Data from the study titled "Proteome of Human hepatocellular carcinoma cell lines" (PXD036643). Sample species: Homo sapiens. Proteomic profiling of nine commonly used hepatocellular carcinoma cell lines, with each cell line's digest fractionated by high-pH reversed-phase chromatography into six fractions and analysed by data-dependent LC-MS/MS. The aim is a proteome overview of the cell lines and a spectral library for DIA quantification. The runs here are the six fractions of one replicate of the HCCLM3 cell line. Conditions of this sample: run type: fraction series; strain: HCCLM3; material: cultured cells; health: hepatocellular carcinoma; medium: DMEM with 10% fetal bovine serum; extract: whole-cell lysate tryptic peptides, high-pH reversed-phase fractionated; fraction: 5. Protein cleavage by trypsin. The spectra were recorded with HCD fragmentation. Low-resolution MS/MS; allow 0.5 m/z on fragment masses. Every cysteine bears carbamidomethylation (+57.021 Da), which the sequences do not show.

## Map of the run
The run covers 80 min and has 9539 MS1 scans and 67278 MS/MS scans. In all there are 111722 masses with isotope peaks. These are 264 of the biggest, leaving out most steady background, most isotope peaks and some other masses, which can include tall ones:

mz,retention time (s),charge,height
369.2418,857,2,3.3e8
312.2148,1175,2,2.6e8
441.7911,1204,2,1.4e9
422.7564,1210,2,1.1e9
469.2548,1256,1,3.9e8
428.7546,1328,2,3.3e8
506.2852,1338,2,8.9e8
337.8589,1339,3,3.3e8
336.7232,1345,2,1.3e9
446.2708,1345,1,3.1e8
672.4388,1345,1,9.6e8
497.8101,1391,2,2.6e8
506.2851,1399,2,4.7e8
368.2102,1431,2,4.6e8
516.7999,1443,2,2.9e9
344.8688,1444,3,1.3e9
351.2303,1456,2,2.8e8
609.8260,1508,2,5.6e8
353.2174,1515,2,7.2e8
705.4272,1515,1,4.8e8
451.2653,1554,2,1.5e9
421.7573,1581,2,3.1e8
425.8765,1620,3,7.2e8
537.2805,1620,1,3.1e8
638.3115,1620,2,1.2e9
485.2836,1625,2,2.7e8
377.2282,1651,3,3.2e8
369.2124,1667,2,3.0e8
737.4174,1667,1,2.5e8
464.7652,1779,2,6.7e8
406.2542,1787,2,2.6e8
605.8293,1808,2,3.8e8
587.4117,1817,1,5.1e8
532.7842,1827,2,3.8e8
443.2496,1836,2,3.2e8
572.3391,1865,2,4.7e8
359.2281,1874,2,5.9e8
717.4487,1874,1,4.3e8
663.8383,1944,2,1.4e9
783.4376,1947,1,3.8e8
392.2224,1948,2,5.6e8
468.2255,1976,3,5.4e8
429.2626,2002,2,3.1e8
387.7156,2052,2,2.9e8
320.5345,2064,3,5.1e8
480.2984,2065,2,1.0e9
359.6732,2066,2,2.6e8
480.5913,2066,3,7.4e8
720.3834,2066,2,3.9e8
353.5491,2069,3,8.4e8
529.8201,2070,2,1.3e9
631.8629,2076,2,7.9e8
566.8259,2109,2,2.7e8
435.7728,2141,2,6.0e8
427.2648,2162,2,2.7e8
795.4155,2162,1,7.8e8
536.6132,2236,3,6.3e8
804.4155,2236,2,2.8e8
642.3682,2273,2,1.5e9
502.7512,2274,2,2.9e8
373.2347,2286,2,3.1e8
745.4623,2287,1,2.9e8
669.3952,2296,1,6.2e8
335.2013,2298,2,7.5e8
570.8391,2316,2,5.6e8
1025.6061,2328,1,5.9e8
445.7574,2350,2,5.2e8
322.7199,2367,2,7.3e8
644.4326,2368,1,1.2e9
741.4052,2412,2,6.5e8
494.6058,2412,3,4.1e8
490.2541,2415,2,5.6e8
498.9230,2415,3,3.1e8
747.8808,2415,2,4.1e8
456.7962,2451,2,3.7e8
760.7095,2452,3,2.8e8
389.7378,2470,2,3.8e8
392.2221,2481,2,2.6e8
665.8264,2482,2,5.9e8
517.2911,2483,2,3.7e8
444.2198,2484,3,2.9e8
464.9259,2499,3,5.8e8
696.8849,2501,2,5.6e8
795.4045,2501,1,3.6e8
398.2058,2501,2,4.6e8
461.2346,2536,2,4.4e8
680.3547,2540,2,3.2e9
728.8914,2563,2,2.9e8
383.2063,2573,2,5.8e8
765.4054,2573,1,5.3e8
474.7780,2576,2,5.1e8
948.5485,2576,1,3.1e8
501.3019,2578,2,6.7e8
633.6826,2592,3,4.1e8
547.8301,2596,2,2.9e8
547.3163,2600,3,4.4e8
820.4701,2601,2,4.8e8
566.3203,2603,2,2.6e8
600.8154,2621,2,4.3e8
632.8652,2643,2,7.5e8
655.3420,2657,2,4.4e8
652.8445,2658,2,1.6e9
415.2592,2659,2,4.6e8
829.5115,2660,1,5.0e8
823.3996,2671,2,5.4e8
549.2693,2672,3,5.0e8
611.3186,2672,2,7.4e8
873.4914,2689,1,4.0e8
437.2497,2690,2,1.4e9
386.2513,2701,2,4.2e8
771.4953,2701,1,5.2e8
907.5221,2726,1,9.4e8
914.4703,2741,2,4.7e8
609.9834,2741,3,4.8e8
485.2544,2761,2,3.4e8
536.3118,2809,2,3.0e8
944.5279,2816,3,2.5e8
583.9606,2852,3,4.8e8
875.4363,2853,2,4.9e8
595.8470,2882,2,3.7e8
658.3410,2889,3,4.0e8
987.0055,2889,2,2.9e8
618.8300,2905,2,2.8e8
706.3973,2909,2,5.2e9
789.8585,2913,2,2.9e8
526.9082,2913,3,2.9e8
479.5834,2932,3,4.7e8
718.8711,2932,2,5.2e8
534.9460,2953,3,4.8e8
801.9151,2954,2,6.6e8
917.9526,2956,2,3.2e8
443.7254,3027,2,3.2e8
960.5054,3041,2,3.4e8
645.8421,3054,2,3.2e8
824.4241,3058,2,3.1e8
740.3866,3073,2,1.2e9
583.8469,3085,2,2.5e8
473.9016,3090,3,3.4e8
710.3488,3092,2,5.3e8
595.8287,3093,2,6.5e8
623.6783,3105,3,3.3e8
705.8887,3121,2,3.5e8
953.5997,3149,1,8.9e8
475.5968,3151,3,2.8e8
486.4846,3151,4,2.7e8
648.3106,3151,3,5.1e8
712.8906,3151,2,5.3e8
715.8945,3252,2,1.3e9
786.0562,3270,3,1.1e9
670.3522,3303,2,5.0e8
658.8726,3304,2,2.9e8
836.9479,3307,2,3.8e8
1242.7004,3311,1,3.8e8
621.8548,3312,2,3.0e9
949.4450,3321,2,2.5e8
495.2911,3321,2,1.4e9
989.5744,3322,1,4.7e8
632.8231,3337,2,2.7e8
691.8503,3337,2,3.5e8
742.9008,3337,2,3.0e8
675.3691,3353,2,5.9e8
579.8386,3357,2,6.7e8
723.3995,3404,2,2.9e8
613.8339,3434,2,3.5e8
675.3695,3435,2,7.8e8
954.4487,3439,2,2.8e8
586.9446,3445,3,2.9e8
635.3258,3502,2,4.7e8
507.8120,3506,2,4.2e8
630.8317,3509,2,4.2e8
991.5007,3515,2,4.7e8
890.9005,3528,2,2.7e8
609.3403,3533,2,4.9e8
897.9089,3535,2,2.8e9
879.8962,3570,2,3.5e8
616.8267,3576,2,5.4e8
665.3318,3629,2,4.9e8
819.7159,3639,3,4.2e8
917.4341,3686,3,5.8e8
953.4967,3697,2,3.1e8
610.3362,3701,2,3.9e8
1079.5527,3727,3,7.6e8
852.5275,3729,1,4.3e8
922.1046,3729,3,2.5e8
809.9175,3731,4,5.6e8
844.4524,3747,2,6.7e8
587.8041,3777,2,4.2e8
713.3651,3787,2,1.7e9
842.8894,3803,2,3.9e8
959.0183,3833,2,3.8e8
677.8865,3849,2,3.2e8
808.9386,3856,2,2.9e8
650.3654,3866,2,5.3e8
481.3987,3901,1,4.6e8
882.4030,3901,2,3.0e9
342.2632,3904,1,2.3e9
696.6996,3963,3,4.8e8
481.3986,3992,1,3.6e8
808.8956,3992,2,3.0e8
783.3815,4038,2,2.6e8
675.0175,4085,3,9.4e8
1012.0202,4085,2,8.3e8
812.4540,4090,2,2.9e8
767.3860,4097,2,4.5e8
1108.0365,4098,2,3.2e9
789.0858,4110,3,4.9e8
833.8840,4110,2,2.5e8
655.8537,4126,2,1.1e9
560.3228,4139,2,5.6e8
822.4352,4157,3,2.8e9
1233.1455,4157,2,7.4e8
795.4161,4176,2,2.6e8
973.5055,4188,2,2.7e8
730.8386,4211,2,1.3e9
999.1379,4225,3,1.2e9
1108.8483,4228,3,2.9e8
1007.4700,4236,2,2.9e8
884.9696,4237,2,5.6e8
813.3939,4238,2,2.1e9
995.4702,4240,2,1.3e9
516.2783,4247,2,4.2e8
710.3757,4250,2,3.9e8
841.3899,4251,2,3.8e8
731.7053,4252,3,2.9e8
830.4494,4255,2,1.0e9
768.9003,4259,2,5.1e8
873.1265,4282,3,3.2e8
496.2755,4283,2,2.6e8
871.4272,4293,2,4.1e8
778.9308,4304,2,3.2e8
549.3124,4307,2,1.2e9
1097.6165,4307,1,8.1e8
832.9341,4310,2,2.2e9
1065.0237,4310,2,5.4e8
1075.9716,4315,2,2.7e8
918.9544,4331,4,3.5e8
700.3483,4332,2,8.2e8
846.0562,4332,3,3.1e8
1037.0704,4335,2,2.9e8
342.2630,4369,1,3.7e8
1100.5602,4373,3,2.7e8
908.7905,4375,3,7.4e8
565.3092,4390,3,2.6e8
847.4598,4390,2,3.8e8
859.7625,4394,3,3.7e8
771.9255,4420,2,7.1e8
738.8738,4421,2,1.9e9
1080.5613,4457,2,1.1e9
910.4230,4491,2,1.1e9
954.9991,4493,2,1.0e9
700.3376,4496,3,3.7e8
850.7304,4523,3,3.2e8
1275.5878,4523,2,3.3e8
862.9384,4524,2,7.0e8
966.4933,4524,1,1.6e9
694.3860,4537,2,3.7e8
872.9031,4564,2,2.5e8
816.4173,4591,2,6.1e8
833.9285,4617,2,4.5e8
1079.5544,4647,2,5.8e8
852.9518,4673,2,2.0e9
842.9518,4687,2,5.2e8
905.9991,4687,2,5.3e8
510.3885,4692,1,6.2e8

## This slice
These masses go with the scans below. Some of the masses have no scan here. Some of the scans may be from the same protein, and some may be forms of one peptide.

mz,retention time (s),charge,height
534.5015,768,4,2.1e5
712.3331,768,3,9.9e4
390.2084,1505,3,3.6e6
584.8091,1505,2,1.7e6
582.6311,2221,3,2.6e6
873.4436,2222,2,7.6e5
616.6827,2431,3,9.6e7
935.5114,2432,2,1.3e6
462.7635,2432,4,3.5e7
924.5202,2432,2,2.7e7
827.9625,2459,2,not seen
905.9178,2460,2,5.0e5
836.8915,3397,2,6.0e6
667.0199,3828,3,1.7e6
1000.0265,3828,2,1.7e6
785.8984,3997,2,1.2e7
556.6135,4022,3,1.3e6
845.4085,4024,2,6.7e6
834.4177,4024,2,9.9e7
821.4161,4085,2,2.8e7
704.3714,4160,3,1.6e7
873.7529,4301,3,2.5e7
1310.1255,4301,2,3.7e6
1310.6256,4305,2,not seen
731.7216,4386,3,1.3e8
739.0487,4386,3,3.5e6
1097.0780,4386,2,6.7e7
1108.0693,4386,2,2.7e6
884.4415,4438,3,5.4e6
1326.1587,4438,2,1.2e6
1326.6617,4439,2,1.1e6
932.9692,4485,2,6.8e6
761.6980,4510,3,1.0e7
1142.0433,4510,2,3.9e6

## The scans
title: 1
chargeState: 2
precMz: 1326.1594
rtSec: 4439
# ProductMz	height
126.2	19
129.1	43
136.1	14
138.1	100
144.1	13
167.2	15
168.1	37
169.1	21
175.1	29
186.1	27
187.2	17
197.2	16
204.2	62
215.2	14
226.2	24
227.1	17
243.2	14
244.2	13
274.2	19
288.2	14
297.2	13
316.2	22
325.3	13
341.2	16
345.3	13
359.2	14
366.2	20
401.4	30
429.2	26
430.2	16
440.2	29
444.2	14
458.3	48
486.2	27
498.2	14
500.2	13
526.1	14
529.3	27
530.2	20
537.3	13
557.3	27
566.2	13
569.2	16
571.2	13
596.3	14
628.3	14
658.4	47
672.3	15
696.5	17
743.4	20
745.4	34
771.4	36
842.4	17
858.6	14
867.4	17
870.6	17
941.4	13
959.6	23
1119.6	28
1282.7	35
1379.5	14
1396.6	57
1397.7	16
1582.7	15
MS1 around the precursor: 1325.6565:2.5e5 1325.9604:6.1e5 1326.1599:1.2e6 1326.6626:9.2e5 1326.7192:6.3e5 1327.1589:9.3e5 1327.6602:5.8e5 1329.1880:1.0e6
Suggested sequence: VDKDAELVAQWNYCTLSQEILR (99%)
Source protein: Replication termination factor 2 (RTF2, Q9BY42)
Fragment annotation: 136.1 [immonium Y] | 175.1 [y1+] | 197.2 [b2-H2O+] | 215.2 [b2+] | 288.2 [y2+] | 325.3 [b3-H2O+] | 401.4 [y3+] | 440.2 [b4-H2O+] | 458.3 [b4+] | 529.3 [b5+] | 628.3 [b11++] | 658.4 [y5+] | 743.4 [a7+] | 745.4 [y6+] | 771.4 [b7+] | 842.4 [a8+] | 858.6 [y7+] | 870.6 [b8+] | 941.4 [b9+] | 959.6 [y8+] | 1119.6 [y9+] | 1282.7 [y10+] | 1396.6 [y11+] | 1397.7 [y11+ iso1] | 1582.7 [y12+]

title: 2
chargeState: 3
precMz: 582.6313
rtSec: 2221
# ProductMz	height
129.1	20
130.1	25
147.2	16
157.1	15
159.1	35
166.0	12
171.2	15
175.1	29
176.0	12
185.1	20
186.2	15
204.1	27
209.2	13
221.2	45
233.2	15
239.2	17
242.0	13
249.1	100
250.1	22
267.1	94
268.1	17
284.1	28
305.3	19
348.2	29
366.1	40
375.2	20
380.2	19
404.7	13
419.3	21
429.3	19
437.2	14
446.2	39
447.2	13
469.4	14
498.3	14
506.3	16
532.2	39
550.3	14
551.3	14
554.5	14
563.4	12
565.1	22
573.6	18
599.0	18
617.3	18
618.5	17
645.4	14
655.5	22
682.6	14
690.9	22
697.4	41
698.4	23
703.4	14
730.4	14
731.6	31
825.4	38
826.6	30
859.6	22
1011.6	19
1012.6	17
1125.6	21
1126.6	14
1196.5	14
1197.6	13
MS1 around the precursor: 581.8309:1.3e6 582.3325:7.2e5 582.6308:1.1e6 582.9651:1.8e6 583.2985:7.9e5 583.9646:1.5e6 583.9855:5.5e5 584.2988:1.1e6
Suggested sequence: EHVALANWQNHASLR (99%)
Source protein: Translation initiation factor eIF2B subunit delta (EIF2B4, Q9UI10)
Fragment annotation: 157.1 [y1-H2O+] | 159.1 [immonium W] | 175.1 [y1+] | 249.1 [b2-H2O+] | 267.1 [b2+] | 348.2 [b3-H2O+] | 366.1 [b3+] | 375.2 [y3+] | 419.3 [b4-H2O+] | 429.3 [y4-NH3+] | 437.2 [b4+] | 446.2 [y4+] | 447.2 [y4+ iso1] | 506.3 [y8++] | 532.2 [b5-H2O+] | 550.3 [b5+] | 563.4 [y9++] | 599.0 [y10++] | 655.5 [y11++] | 690.9 [y12++] | 697.4 [y6+] | 698.4 [y6+ iso1] | 731.6 [y13-H2O++] | 825.4 [y7+] | 1011.6 [y8+] | 1125.6 [y9+] | 1126.6 [y9+ iso1] | 1196.5 [y10+]

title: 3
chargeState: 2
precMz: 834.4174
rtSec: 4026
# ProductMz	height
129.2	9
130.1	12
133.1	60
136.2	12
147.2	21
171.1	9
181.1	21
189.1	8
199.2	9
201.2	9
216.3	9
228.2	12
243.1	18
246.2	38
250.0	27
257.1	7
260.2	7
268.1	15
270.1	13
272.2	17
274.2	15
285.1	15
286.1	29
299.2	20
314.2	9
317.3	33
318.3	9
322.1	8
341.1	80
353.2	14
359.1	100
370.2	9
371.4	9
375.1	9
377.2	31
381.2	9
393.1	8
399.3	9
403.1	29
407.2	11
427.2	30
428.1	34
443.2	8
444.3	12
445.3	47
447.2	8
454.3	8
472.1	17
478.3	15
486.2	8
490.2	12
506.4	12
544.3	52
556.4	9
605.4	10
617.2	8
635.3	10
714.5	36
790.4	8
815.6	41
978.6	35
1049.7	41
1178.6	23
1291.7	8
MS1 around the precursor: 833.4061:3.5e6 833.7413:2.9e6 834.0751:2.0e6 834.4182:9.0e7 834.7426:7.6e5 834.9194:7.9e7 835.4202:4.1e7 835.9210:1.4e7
Suggested sequence: ESCLEAYTGIVQGLK (99%)
Source protein: Importin subunit beta-1 (KPNB1, Q14974)
Fragment annotation: 129.2 [y1-H2O+] | 130.1 [y1-NH3+] | 136.2 [immonium Y] | 147.2 [y1+] | 189.1 [a2+] | 199.2 [b2-H2O+] | 243.1 [y2-NH3+] | 260.2 [y2+] | 299.2 [y3-H2O+] | 317.3 [y3+] | 359.1 [b3-H2O+] | 377.2 [b3+] | 445.3 [y4+] | 472.1 [b4-H2O+] | 490.2 [b4+] | 544.3 [y5+] | 714.5 [y7+] | 815.6 [y8+] | 978.6 [y9+] | 1049.7 [y10+] | 1178.6 [y11+] | 1291.7 [y12+]

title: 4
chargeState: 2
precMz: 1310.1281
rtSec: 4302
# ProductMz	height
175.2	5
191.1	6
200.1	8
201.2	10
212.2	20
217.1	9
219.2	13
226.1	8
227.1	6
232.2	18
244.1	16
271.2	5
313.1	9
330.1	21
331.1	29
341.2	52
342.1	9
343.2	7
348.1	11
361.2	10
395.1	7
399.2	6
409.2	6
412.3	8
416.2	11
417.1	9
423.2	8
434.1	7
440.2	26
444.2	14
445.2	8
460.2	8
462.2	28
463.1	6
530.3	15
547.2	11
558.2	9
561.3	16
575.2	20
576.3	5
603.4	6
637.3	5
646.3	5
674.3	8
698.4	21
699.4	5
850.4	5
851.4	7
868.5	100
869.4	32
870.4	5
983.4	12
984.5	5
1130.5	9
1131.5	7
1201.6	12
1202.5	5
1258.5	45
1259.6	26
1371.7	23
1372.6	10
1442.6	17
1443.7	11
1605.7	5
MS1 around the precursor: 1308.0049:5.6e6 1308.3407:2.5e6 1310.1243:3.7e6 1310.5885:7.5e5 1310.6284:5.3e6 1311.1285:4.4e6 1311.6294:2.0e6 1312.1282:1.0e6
Suggested sequence: MSENIPNEVYALGAFDGLHTVEGR (99%)
Source protein: Pantetheinase (VNN1, O95497)
Fragment annotation: 175.2 [y1+] | 191.1 [a2+] | 201.2 [b2-H2O+] | 219.2 [b2+] | 232.2 [y2+] | 330.1 [b3-H2O+] | 331.1 [b3-NH3+] | 348.1 [b3+] | 361.2 [y3+] | 434.1 [a4+] | 444.2 [b4-H2O+] | 460.2 [y4+] | 462.2 [b4+] | 463.1 [b4+ iso1] | 547.2 [a5+] | 558.2 [b5-NH3+] | 561.3 [y5+] | 575.2 [b5+] | 576.3 [b5+ iso1] | 698.4 [y6+] | 699.4 [y6+ iso1] | 850.4 [y8-H2O+] | 851.4 [y8-NH3+] | 868.5 [y8+] | 869.4 [y8+ iso1] | 983.4 [y9+] | 984.5 [y9+ iso1] | 1130.5 [y10+] | 1131.5 [y10+ iso1] | 1201.6 [y11+] | 1202.5 [y11+ iso1] | 1258.5 [y12+] | 1259.6 [y12+ iso1] | 1371.7 [y13+] | 1372.6 [y13+ iso1] | 1442.6 [y14+] | 1443.7 [y14+ iso1] | 1605.7 [y15+]

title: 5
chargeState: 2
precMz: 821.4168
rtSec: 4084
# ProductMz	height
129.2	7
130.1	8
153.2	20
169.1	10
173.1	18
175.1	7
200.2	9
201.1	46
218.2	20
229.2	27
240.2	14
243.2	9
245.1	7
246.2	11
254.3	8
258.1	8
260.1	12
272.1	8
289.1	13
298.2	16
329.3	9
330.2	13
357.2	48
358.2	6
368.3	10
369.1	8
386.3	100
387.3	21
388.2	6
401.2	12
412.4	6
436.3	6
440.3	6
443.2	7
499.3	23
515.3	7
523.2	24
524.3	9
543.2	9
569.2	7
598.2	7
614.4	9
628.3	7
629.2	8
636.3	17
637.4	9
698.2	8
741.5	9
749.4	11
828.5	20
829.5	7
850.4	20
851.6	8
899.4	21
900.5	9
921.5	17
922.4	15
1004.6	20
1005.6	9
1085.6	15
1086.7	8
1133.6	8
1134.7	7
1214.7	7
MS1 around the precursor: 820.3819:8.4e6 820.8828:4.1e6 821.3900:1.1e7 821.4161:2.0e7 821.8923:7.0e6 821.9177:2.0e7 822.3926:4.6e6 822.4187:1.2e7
Suggested sequence: AEPMQWASLELPAAK (99%)
Source protein: Cysteine and histidine-rich domain-containing protein 1 (CHORDC1, Q9UHD1)
Fragment annotation: 129.2 [y1-H2O+] | 130.1 [y1-NH3+] | 173.1 [a2+] | 200.2 [y2-H2O+] | 201.1 [b2+] | 218.2 [y2+] | 289.1 [y3+] | 298.2 [b3+] | 368.3 [y4-H2O+] | 386.3 [y4+] | 387.3 [y4+ iso1] | 401.2 [a4+] | 499.3 [y5+] | 543.2 [y10++] | 628.3 [y6+] | 741.5 [y7+] | 828.5 [y8+] | 829.5 [y8+ iso1] | 899.4 [y9+] | 900.5 [y9+ iso1] | 1085.6 [y10+] | 1086.7 [y10+ iso1]

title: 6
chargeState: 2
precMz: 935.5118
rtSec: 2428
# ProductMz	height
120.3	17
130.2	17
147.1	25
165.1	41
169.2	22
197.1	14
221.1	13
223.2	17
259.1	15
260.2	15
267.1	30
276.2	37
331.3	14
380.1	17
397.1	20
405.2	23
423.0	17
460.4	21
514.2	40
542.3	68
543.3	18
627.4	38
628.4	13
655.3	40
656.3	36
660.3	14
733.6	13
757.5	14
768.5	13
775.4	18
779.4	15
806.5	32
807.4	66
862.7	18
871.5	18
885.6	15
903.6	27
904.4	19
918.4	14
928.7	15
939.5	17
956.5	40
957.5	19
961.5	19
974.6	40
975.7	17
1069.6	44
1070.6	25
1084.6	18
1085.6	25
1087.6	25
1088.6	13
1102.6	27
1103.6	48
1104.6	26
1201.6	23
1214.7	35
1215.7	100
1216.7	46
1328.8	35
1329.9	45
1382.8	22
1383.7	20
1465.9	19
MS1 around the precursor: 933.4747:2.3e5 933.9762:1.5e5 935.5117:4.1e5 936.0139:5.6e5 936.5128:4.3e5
Suggested sequence: none found

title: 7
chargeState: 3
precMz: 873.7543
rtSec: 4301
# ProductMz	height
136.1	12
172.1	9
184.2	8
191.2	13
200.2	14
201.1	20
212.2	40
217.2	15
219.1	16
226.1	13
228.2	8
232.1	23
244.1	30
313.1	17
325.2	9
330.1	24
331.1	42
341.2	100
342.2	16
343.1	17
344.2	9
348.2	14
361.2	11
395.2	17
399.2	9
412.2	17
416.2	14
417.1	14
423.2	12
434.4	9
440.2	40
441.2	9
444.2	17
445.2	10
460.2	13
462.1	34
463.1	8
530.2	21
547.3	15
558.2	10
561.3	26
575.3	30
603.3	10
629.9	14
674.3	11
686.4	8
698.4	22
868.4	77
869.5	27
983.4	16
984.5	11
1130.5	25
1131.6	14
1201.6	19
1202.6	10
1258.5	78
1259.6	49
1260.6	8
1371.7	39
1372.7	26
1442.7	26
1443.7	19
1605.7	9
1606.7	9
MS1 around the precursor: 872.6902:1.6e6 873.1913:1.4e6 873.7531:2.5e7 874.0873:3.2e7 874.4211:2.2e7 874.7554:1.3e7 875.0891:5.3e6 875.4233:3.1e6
Same neutral mass as scan 4, in a different charge state and at about the same time. Shared peaks include scan 4's y8+, y9+, y10+, y11+, y12+, y13+, y14+ and y15+.
Suggested sequence: MSENIPNEVYALGAFDGLHTVEGR (99%)
Source protein: Pantetheinase (VNN1, O95497)
Fragment annotation: 136.1 [immonium Y] | 201.1 [b2-H2O+] | 219.1 [b2+] | 232.1 [y2+] | 330.1 [b3-H2O+] | 343.1 [y3-H2O+] | 348.2 [b3+] | 361.2 [y3+] | 444.2 [b4-H2O+] | 460.2 [y4+] | 462.1 [b4+] | 463.1 [b4+ iso1] | 547.3 [a5+] | 558.2 [b5-NH3+] | 561.3 [y5+] | 575.3 [b5+] | 629.9 [y12++] | 686.4 [y13++] | 698.4 [y6+] | 868.4 [y8+] | 869.5 [y8+ iso1] | 983.4 [y9+] | 984.5 [y9+ iso1] | 1130.5 [y10+] | 1131.6 [y10+ iso1] | 1201.6 [y11+] | 1202.6 [y11+ iso1] | 1258.5 [y12+] | 1259.6 [y12+ iso1] | 1371.7 [y13+] | 1372.7 [y13+ iso1] | 1442.7 [y14+] | 1443.7 [y14+ iso1] | 1605.7 [y15+] | 1606.7 [y15+ iso1]

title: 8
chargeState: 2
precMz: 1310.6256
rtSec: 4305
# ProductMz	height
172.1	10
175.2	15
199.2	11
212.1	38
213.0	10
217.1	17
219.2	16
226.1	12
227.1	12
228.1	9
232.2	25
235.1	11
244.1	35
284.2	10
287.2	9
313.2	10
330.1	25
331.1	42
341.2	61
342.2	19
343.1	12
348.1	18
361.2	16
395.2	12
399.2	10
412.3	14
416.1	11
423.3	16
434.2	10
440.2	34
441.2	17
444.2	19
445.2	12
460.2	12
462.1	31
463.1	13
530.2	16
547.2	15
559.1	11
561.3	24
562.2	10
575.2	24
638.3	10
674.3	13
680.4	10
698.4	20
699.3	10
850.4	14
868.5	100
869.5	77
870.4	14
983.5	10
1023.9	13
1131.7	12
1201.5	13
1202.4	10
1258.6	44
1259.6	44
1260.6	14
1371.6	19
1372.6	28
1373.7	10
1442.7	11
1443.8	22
Suggested sequence: MSENIPNEVYALGAFDGLHTVEGR isolated at M+1 (98%)
Source protein: Pantetheinase (VNN1, O95497)
Fragment annotation: 175.2 [y1+] | 219.2 [b2+] | 232.2 [y2+] | 330.1 [b3-H2O+] | 348.1 [b3+] | 361.2 [y3+] | 434.2 [a4+] | 444.2 [b4-H2O+] | 460.2 [y4+] | 462.1 [b4+] | 463.1 [b4+ iso1] | 547.2 [a5+] | 561.3 [y5+] | 562.2 [y5+ iso1] | 575.2 [b5+] | 698.4 [y6+] | 699.3 [y6+ iso1] | 850.4 [y8-H2O+] | 868.5 [y8+] | 983.5 [y9+] | 1201.5 [y11+] | 1202.4 [y11+ iso1] | 1258.6 [y12+] | 1371.6 [y13+] | 1442.7 [y14+]

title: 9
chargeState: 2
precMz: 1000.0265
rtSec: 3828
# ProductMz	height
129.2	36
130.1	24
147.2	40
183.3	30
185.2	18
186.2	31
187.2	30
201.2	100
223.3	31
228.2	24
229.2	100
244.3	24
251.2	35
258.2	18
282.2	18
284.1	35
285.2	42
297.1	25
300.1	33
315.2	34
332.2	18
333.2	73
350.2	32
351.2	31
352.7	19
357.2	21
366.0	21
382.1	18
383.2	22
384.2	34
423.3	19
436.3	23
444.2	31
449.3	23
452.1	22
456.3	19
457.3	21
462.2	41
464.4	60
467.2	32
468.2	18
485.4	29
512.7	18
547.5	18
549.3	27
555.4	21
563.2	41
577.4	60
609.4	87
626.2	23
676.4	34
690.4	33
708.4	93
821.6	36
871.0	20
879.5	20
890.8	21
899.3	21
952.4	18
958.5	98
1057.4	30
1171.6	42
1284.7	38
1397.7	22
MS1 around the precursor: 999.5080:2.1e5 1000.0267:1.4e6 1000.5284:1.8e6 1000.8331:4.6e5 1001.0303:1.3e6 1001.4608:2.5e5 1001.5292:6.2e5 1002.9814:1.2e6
Suggested sequence: VEANSTLLNVHIVFEGEK (99%)
Source protein: Cysteine and histidine-rich domain-containing protein 1 (CHORDC1, Q9UHD1)
Fragment annotation: 129.2 [y1-H2O+] | 147.2 [y1+] | 201.2 [a2+] | 229.2 [b2+] | 258.2 [y2-H2O+] | 282.2 [b3-H2O+] | 300.1 [b3+] | 333.2 [y3+] | 462.2 [y4+] | 609.4 [y5+] | 708.4 [y6+] | 821.6 [y7+] | 958.5 [y8+] | 1057.4 [y9+] | 1171.6 [y10+] | 1284.7 [y11+] | 1397.7 [y12+]

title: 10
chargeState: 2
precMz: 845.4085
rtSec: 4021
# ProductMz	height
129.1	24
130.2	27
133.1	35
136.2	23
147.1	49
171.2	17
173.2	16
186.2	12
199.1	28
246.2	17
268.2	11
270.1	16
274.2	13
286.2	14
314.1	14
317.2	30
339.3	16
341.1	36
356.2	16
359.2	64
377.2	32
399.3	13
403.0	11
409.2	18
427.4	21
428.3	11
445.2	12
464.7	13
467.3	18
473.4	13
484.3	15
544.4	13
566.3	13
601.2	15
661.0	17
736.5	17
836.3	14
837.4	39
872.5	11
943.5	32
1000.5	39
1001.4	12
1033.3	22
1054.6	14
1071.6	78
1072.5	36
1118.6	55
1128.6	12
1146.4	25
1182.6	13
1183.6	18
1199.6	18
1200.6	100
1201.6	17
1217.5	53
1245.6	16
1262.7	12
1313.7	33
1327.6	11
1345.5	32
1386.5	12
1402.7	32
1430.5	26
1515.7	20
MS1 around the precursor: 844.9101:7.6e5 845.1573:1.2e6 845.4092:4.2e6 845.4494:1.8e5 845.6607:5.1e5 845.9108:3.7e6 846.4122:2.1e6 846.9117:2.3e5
Suggested sequence: no reliable match

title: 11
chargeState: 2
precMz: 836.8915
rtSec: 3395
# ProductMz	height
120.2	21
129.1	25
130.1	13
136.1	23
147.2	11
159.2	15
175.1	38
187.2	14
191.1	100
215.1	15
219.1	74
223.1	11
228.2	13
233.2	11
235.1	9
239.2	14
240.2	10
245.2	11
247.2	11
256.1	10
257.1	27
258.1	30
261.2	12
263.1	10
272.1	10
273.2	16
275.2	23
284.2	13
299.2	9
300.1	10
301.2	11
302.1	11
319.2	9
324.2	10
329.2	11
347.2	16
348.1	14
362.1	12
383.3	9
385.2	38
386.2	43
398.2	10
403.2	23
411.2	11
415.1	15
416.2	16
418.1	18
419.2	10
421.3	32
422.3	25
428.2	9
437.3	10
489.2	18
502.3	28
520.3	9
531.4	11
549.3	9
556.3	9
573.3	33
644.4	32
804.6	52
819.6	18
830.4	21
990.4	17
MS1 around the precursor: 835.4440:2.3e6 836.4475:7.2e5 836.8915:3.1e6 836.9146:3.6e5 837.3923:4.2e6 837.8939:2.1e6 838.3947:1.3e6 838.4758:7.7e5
Suggested sequence: AFVDSYCWAAVQQK (99%)
Source protein: Pannexin-1 (PANX1, Q96RD7)
Fragment annotation: 120.2 [immonium F] | 129.1 [y1-H2O+] | 136.1 [immonium Y] | 147.2 [y1+] | 159.2 [immonium W] | 191.1 [a2+] | 219.1 [b2+] | 257.1 [y2-H2O+] | 258.1 [y2-NH3+] | 275.2 [y2+] | 300.1 [b3-H2O+] | 385.2 [y3-H2O+] | 386.2 [y3-NH3+] | 403.2 [y3+] | 415.1 [b4-H2O+] | 502.3 [y4+] | 520.3 [b5+] | 556.3 [y5-NH3+] | 573.3 [y5+] | 644.4 [y6+] | 830.4 [y7+] | 990.4 [y8+]

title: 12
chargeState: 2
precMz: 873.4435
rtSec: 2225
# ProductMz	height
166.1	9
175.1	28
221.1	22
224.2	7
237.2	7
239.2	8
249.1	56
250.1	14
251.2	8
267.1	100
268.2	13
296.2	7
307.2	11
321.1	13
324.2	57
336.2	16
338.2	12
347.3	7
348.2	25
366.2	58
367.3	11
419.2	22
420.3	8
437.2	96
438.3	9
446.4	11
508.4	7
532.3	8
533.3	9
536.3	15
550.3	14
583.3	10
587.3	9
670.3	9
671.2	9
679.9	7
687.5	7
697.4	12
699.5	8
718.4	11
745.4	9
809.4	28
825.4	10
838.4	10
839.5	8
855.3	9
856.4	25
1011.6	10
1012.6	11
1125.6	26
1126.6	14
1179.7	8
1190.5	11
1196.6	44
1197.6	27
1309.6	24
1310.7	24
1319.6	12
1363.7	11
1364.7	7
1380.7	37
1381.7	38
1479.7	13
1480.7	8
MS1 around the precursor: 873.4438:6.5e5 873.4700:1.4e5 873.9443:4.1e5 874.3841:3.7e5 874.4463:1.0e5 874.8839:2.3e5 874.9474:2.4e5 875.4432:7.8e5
Same neutral mass as scan 2, at another charge and at about the same time. Recurring here: scan 2's b5+, y1+, y4+, y6+, y7+, y8+, y9+ and y10+.
Suggested sequence: EHVALANWQNHASLR (99%)
Source protein: Translation initiation factor eIF2B subunit delta (EIF2B4, Q9UI10)
Fragment annotation: 175.1 [y1+] | 239.2 [a2+] | 249.1 [b2-H2O+] | 267.1 [b2+] | 338.2 [a3+] | 348.2 [b3-H2O+] | 366.2 [b3+] | 367.3 [b3+ iso1] | 419.2 [b4-H2O+] | 420.3 [b4-H2O+ iso1] | 437.2 [b4+] | 438.3 [b4+ iso1] | 446.4 [y4+] | 532.3 [b5-H2O+] | 533.3 [b5-NH3+] | 550.3 [b5+] | 583.3 [y5+] | 697.4 [y6+] | 718.4 [b7-NH3+] | 825.4 [y7+] | 1011.6 [y8+] | 1125.6 [y9+] | 1126.6 [y9+ iso1] | 1196.6 [y10+] | 1197.6 [y10+ iso1] | 1309.6 [y11+] | 1310.7 [y11+ iso1] | 1363.7 [y12-NH3+] | 1364.7 [y12-NH3+ iso1] | 1380.7 [y12+] | 1381.7 [y12+ iso1] | 1479.7 [y13+] | 1480.7 [y13+ iso1]

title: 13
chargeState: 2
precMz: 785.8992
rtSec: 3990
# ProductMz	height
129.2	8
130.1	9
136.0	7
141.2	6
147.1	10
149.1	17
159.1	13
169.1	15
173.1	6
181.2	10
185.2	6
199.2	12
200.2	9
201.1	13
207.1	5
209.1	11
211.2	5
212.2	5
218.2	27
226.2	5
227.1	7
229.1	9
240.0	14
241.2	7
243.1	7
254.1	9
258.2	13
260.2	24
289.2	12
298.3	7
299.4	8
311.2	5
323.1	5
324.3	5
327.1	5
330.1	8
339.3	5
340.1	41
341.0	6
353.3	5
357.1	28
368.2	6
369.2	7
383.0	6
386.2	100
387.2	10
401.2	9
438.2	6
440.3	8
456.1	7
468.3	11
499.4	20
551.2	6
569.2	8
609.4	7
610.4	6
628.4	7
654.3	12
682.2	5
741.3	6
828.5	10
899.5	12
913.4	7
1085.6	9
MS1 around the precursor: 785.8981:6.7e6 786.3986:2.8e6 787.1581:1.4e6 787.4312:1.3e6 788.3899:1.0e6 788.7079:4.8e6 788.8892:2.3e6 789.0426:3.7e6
Against scan 5, this peptide measures about 71.04 Da lighter. Shared peaks include scan 5's y2+, y3+, y4+, y5+, y6+, y8+, y9+ and y10+. Moved by the same mass: that scan's b3+ to 227.1 (b2+ here).
Suggested sequence: EPMQWASLELPAAK (99%)
Source protein: Cysteine and histidine-rich domain-containing protein 1 (CHORDC1, Q9UHD1)
Fragment annotation: 129.2 [y1-H2O+] | 130.1 [y1-NH3+] | 147.1 [y1+] | 159.1 [immonium W] | 199.2 [a2+] | 201.1 [y2-NH3+] | 209.1 [b2-H2O+] | 218.2 [y2+] | 227.1 [b2+] | 289.2 [y3+] | 330.1 [a3+] | 340.1 [b3-H2O+] | 368.2 [y4-H2O+] | 369.2 [y4-NH3+] | 386.2 [y4+] | 387.2 [y4+ iso1] | 468.3 [b4-H2O+] | 499.4 [y5+] | 628.4 [y6+] | 654.3 [b5-H2O+] | 828.5 [y8+] | 899.5 [y9+] | 1085.6 [y10+]

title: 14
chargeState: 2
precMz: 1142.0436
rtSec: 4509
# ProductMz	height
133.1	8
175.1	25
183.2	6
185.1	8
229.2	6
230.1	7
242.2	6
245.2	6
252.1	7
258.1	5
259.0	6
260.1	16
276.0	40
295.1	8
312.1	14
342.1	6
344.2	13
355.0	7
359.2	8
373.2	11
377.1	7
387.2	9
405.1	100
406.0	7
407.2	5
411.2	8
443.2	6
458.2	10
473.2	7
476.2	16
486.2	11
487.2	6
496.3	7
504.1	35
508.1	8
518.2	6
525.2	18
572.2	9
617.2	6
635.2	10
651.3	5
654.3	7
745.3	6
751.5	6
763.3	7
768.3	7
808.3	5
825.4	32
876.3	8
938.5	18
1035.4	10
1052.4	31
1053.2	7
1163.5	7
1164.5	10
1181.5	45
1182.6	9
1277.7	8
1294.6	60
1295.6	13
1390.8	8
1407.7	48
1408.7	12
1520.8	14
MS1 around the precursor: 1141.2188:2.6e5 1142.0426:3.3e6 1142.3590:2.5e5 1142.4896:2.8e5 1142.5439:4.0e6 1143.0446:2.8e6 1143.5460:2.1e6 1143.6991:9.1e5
Suggested sequence: CDEVMQLLLENLGNENVHR (99%)
Source protein: Importin subunit beta-1 (KPNB1, Q14974)
Fragment annotation: 133.1 [a1+] | 175.1 [y1+] | 258.1 [b2-H2O+] | 259.0 [b2-NH3+] | 276.0 [b2+] | 295.1 [y2-NH3+] | 312.1 [y2+] | 377.1 [a3+] | 387.2 [b3-H2O+] | 405.1 [b3+] | 406.0 [b3+ iso1] | 411.2 [y3+] | 476.2 [a4+] | 486.2 [b4-H2O+] | 504.1 [b4+] | 508.1 [y4-NH3+] | 525.2 [y4+] | 617.2 [b5-H2O+] | 635.2 [b5+] | 654.3 [y5+] | 745.3 [b6-H2O+] | 763.3 [b6+] | 768.3 [y6+] | 808.3 [y7-NH3+] | 825.4 [y7+] | 876.3 [b7+] | 938.5 [y8+] | 1035.4 [y9-NH3+] | 1052.4 [y9+] | 1163.5 [y10-H2O+] | 1164.5 [y10-NH3+] | 1181.5 [y10+] | 1182.6 [y10+ iso1] | 1294.6 [y11+] | 1295.6 [y11+ iso1] | 1390.8 [y12-NH3+] | 1407.7 [y12+] | 1408.7 [y12+ iso1] | 1520.8 [y13+]

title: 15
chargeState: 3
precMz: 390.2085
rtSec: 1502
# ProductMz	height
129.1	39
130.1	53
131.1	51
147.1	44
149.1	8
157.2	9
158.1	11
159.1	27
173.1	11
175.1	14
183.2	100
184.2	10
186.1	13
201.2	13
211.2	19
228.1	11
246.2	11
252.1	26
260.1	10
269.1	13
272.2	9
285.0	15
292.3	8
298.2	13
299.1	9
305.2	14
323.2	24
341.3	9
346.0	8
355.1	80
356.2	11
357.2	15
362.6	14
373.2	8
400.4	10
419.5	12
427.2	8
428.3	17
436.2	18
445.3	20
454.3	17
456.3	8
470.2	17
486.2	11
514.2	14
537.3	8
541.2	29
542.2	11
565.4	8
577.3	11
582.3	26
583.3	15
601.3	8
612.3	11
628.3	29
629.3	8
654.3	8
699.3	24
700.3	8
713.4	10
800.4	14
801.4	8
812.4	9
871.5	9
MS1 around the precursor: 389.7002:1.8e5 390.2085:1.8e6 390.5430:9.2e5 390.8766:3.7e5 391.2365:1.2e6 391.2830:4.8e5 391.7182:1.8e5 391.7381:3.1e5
Suggested sequence: PLSASMHNAIK (99%)
Source protein: Translation initiation factor eIF2B subunit delta (EIF2B4, Q9UI10)
Fragment annotation: 129.1 [y1-H2O+] | 147.1 [y1+] | 183.2 [a2+] | 211.2 [b2+] | 260.1 [y2+] | 298.2 [b3+] | 341.3 [a4+] | 357.2 [y6++] | 362.6 [b7++] | 436.2 [y8++] | 445.3 [y4+] | 456.3 [b5+] | 582.3 [y5+] | 713.4 [y6+] | 800.4 [y7+] | 801.4 [y7+ iso1] | 871.5 [y8+]

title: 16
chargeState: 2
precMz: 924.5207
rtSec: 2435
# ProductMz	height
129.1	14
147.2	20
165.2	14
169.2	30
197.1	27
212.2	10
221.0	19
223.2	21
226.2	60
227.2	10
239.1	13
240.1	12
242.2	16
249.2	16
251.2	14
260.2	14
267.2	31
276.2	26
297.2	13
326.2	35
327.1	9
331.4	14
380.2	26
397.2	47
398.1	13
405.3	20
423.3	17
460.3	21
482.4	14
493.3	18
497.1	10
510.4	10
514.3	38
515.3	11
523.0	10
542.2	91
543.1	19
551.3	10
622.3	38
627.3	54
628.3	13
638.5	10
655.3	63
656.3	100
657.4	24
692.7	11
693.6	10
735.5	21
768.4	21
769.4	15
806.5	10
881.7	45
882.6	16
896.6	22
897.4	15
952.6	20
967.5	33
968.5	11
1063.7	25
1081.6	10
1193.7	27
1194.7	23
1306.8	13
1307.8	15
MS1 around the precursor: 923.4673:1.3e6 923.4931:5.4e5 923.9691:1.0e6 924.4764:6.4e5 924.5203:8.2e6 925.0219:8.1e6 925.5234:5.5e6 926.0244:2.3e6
Suggested sequence: FQEHIIQAPKPVEAIK (99%)
Source protein: Cysteine and histidine-rich domain-containing protein 1 (CHORDC1, Q9UHD1)
Fragment annotation: 129.1 [y1-H2O+] | 147.2 [y1+] | 242.2 [y2-H2O+] | 260.2 [y2+] | 276.2 [b2+] | 331.4 [y3+] | 405.3 [b3+] | 460.3 [y4+] | 542.2 [b4+] | 543.1 [b4+ iso1] | 627.3 [a5+] | 655.3 [b5+] | 656.3 [y6+] | 657.4 [y6+ iso1] | 768.4 [b6+] | 881.7 [y8+] | 882.6 [y8+ iso1] | 896.6 [b7+] | 897.4 [b7+ iso1] | 952.6 [y9+] | 967.5 [b8+] | 968.5 [b8+ iso1] | 1193.7 [y11+] | 1194.7 [y11+ iso1] | 1306.8 [y12+]

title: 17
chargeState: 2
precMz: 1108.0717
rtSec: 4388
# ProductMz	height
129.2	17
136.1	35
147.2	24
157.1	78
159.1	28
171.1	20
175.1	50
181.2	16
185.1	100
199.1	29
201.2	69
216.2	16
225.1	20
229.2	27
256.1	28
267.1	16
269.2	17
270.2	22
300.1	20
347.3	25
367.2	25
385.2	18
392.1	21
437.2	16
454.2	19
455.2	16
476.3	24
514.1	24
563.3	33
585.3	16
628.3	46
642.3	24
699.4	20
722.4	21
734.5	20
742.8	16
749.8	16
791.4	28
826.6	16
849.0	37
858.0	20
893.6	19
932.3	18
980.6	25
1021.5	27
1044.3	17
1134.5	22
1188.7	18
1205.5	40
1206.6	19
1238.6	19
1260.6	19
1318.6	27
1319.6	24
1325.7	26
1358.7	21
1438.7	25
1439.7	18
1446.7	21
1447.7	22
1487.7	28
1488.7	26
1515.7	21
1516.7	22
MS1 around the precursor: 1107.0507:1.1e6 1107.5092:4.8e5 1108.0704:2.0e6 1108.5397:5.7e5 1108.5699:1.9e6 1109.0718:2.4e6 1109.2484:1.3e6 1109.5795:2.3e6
Suggested sequence: ALAPTWEQLALGLEHSETVK, carrying a sodium ion in place of a proton (+21.982 Da) at an undetermined site (90%)
Source protein: Thioredoxin domain-containing protein 5 (TXNDC5, Q8NBS9)
Fragment annotation: 129.2 [y1-H2O+] | 147.2 [y1+] | 157.1 [a2+] | 159.1 [immonium W] | 185.1 [b2+] | 229.2 [y2-NH3+] | 256.1 [b3+] | 347.3 [y3+] | 454.2 [b5+] | 476.3 [y4+] | 563.3 [y5+] | 980.6 [y17++] | 1021.5 [y9+] | 1134.5 [y10+] | 1205.5 [y11+] | 1206.6 [y11+ iso1] | 1318.6 [y12+] | 1319.6 [y12+ iso1] | 1446.7 [y13+] | 1447.7 [y13+ iso1] | 1515.7 [b14+] | 1516.7 [b14+ iso1]

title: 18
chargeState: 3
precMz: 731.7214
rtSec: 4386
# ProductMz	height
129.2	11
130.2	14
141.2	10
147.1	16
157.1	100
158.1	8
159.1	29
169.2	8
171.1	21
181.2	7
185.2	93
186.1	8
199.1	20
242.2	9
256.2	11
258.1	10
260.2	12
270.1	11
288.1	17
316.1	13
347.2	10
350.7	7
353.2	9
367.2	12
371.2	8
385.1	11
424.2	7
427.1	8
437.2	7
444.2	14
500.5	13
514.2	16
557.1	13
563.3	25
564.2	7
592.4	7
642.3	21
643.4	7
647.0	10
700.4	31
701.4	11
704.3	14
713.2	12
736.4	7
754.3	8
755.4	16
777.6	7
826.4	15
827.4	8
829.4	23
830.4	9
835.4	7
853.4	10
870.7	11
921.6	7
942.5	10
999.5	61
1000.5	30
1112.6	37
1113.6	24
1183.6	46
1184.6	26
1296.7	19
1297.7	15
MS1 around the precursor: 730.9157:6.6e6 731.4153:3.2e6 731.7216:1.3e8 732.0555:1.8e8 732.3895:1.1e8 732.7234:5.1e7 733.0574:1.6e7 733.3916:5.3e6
Compared with scan 17, this peptide measures about 21.99 Da lighter. The peaks in common include that scan's b2+, b3+, y1+, y3+ and y5+. Shifted by that mass: that scan's y9+ to 999.5, y10+ to 1112.6, y11+ to 1183.6, y12+ to 1296.7.
Suggested sequence: ALAPTWEQLALGLEHSETVK (99%)
Source protein: Thioredoxin domain-containing protein 5 (TXNDC5, Q8NBS9)
Fragment annotation: 130.2 [y1-NH3+] | 147.1 [y1+] | 157.1 [a2+] | 159.1 [immonium W] | 185.2 [b2+] | 256.2 [b3+] | 347.2 [y3+] | 350.7 [y6++] | 353.2 [b4+] | 437.2 [b5-NH3+] | 500.5 [y9++] | 557.1 [y10++] | 563.3 [y5+] | 564.2 [y5+ iso1] | 592.4 [y11++] | 647.0 [y17+++] | 700.4 [y6+] | 701.4 [y6+ iso1] | 713.2 [y13++] | 777.6 [y14++] | 829.4 [y7+] | 830.4 [y7+ iso1] | 870.7 [y15++] | 942.5 [y8+] | 999.5 [y9+] | 1000.5 [y9+ iso1] | 1112.6 [y10+] | 1113.6 [y10+ iso1] | 1183.6 [y11+] | 1184.6 [y11+ iso1] | 1296.7 [y12+] | 1297.7 [y12+ iso1]

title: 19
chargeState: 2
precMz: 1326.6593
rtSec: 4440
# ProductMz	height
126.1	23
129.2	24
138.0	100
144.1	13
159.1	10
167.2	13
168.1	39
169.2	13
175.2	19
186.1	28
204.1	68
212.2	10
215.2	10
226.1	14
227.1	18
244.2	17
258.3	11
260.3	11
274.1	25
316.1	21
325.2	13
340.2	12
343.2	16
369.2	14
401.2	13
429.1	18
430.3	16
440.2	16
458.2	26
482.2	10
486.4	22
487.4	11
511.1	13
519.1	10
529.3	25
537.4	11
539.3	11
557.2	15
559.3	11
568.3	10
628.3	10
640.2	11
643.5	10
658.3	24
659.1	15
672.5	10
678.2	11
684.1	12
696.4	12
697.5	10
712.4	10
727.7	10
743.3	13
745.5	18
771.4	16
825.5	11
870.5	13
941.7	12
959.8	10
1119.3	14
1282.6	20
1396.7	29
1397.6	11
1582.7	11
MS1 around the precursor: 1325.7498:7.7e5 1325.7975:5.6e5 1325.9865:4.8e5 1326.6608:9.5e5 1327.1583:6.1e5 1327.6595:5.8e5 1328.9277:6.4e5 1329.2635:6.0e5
Suggested sequence: VDKDAELVAQWNYCTLSQEILR isolated at M+1 (99%)
Source protein: Replication termination factor 2 (RTF2, Q9BY42)
Fragment annotation: 159.1 [immonium W] | 175.2 [y1+] | 215.2 [b2+] | 325.2 [b3-H2O+] | 343.2 [b3+] | 401.2 [y3+] | 440.2 [b4-H2O+] | 458.2 [b4+] | 529.3 [b5+] | 628.3 [b11++] | 640.2 [b6-H2O+] | 658.3 [b6+] | 745.5 [y6+] | 771.4 [b7+] | 870.5 [b8+] | 1282.6 [y10+] | 1396.7 [y11+] | 1397.6 [y11+ iso1] | 1582.7 [y12+]

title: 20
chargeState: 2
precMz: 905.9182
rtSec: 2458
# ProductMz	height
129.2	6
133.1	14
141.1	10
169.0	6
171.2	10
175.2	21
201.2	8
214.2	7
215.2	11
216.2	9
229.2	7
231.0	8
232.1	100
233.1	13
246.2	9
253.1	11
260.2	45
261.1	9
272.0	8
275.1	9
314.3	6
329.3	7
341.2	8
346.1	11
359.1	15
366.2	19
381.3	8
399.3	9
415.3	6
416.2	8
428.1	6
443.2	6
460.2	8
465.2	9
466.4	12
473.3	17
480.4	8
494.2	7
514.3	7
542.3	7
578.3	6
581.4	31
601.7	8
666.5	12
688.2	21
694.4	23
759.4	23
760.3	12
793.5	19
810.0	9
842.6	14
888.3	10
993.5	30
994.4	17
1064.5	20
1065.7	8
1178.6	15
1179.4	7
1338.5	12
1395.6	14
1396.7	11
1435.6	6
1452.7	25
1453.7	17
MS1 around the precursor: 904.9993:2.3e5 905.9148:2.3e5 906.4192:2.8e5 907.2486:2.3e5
Suggested sequence: CVVGGCNASFASQGGLAR (99%)
Source protein: Zinc finger protein AEBP2 (AEBP2, Q6ZN18)
Fragment annotation: 133.1 [a1+] | 175.2 [y1+] | 229.2 [y2-NH3+] | 232.1 [a2+] | 246.2 [y2+] | 260.2 [b2+] | 359.1 [b3+ or y3+] | 399.3 [y4-NH3+] | 473.3 [y5+ or b5+] | 688.2 [y7+] | 759.4 [y8+] | 760.3 [y8+ iso1] | 888.3 [b9-NH3+] | 993.5 [y10+] | 994.4 [y10+ iso1] | 1064.5 [y11+] | 1065.7 [y11+ iso1] | 1178.6 [y12+] | 1179.4 [y12+ iso1] | 1338.5 [b13+ or y13+] | 1395.6 [y14+ or b14+] | 1452.7 [y15+ or b15+]

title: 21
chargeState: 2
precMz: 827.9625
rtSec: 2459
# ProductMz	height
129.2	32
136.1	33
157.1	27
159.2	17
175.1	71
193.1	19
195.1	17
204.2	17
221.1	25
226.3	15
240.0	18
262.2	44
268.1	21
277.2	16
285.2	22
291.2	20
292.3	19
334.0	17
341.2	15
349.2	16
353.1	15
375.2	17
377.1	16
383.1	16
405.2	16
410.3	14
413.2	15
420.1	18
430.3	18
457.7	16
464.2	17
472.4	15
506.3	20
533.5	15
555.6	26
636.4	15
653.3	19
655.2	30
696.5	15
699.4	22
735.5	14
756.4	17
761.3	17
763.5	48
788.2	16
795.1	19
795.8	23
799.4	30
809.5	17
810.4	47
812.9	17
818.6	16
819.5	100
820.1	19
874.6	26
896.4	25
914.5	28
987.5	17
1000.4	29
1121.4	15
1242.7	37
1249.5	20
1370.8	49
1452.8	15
Suggested sequence: RQGLAETASPVAVSLR (98%)
Source protein: Pericentriolar material 1 protein (PCM1, Q15154)
Fragment annotation: 129.2 [a1+] | 157.1 [y1-H2O+] | 175.1 [y1+] | 268.1 [b2-NH3+] | 285.2 [b2+] | 375.2 [y3+] | 506.3 [b10++] | 655.2 [b6+] | 756.4 [b7+] | 809.5 [b8-H2O+] | 810.4 [b8-NH3+] | 819.5 [p-H2O++] | 896.4 [b9-H2O+] | 914.5 [b9+] | 1000.4 [y10+] | 1370.8 [y14+] | 1452.8 [a15+]

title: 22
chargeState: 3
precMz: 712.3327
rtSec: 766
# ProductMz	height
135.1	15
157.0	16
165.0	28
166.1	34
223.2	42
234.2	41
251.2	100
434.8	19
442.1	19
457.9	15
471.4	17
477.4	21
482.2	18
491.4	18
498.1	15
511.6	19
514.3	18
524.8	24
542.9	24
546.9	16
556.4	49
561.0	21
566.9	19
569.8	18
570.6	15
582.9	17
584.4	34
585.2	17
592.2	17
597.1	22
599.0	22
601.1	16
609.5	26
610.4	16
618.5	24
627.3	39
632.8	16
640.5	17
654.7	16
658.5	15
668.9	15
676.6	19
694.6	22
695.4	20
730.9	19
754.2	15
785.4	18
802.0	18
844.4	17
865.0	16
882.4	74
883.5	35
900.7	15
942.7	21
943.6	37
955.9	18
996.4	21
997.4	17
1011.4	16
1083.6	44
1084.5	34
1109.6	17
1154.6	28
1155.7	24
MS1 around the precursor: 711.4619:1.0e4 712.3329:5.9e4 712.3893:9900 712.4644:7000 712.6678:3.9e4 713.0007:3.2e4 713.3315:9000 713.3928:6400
Suggested sequence: LHSCVSCHASNPSNPRPSK (99%)
Source protein: Histone-lysine N-methyltransferase NSD2 (NSD2, O96028)
Fragment annotation: 166.1 [y3++] | 223.2 [a2+] | 234.2 [y2+] | 251.2 [b2+] | 491.4 [b8++] | 546.9 [y15+++] | 584.4 [y5+] | 585.2 [y5+ iso1] | 618.5 [b11-H2O++] | 627.3 [b11++] | 785.4 [y7+] | 844.4 [b7+] | 882.4 [y8+] | 883.5 [y8+ iso1] | 996.4 [y9+] | 1011.4 [y18++] | 1083.6 [y10+] | 1084.5 [y10+ iso1] | 1154.6 [y11+] | 1155.7 [y11+ iso1]

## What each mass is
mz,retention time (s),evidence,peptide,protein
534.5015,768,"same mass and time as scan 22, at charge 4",LHSCVSCHASNPSNPRPSK,NSD2
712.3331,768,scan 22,LHSCVSCHASNPSNPRPSK,NSD2
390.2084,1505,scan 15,PLSASMHNAIK,EIF2B4
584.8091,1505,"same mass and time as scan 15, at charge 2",PLSASMHNAIK,EIF2B4
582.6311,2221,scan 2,EHVALANWQNHASLR,EIF2B4
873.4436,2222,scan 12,EHVALANWQNHASLR,EIF2B4
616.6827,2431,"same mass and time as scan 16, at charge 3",FQEHIIQAPKPVEAIK,CHORDC1
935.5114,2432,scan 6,unlabelled,-
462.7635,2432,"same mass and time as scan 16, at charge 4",FQEHIIQAPKPVEAIK,CHORDC1
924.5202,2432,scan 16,FQEHIIQAPKPVEAIK,CHORDC1
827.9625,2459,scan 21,RQGLAETASPVAVSLR,PCM1
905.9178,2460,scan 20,CVVGGCNASFASQGGLAR,AEBP2
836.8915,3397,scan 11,AFVDSYCWAAVQQK,PANX1
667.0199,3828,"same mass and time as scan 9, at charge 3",VEANSTLLNVHIVFEGEK,CHORDC1
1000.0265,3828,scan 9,VEANSTLLNVHIVFEGEK,CHORDC1
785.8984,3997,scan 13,EPMQWASLELPAAK,CHORDC1
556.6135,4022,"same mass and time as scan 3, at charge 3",ESCLEAYTGIVQGLK,KPNB1
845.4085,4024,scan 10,unlabelled,-
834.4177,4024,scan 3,ESCLEAYTGIVQGLK,KPNB1
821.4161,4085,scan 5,AEPMQWASLELPAAK,CHORDC1
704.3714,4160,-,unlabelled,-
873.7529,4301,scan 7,MSENIPNEVYALGAFDGLHTVEGR,VNN1
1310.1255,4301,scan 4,MSENIPNEVYALGAFDGLHTVEGR,VNN1
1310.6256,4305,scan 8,MSENIPNEVYALGAFDGLHTVEGR isolated at M+1,VNN1
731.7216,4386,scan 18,ALAPTWEQLALGLEHSETVK,TXNDC5
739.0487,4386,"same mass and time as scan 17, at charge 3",ALAPTWEQLALGLEHSETVK with a sodium ion in place of a proton (+21.982 Da); the site is not settled,TXNDC5
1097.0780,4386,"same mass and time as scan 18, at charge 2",ALAPTWEQLALGLEHSETVK,TXNDC5
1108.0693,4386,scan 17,"ALAPTWEQLALGLEHSETVK, carrying a sodium ion in place of a proton (+21.982 Da) at an undetermined site",TXNDC5
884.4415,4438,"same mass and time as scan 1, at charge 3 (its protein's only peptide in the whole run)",VDKDAELVAQWNYCTLSQEILR,RTF2 (rests on one peptide)
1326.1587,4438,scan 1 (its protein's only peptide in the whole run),VDKDAELVAQWNYCTLSQEILR,RTF2 (rests on one peptide)
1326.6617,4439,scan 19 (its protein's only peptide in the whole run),VDKDAELVAQWNYCTLSQEILR isolated at M+1,RTF2 (rests on one peptide)
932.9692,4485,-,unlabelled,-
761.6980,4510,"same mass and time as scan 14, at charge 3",CDEVMQLLLENLGNENVHR,KPNB1
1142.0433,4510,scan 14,CDEVMQLLLENLGNENVHR,KPNB1

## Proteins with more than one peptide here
- Scans 2, 12 and 15: 2 peptides of Translation initiation factor eIF2B subunit delta (EIF2B4, Q9UI10). These scans cover residues 268-278 and 469-483 of its 523 residues.
- Scans 3 and 14: 2 peptides of Importin subunit beta-1 (KPNB1, Q14974). These scans cover residues 689-707 and 763-777 of its 876 residues.
- Scans 5, 9, 13 and 16: 4 peptides of Cysteine and histidine-rich domain-containing protein 1 (CHORDC1, Q9UHD1). These scans cover residues 92-107, 257-274 and 307-321 of its 332 residues.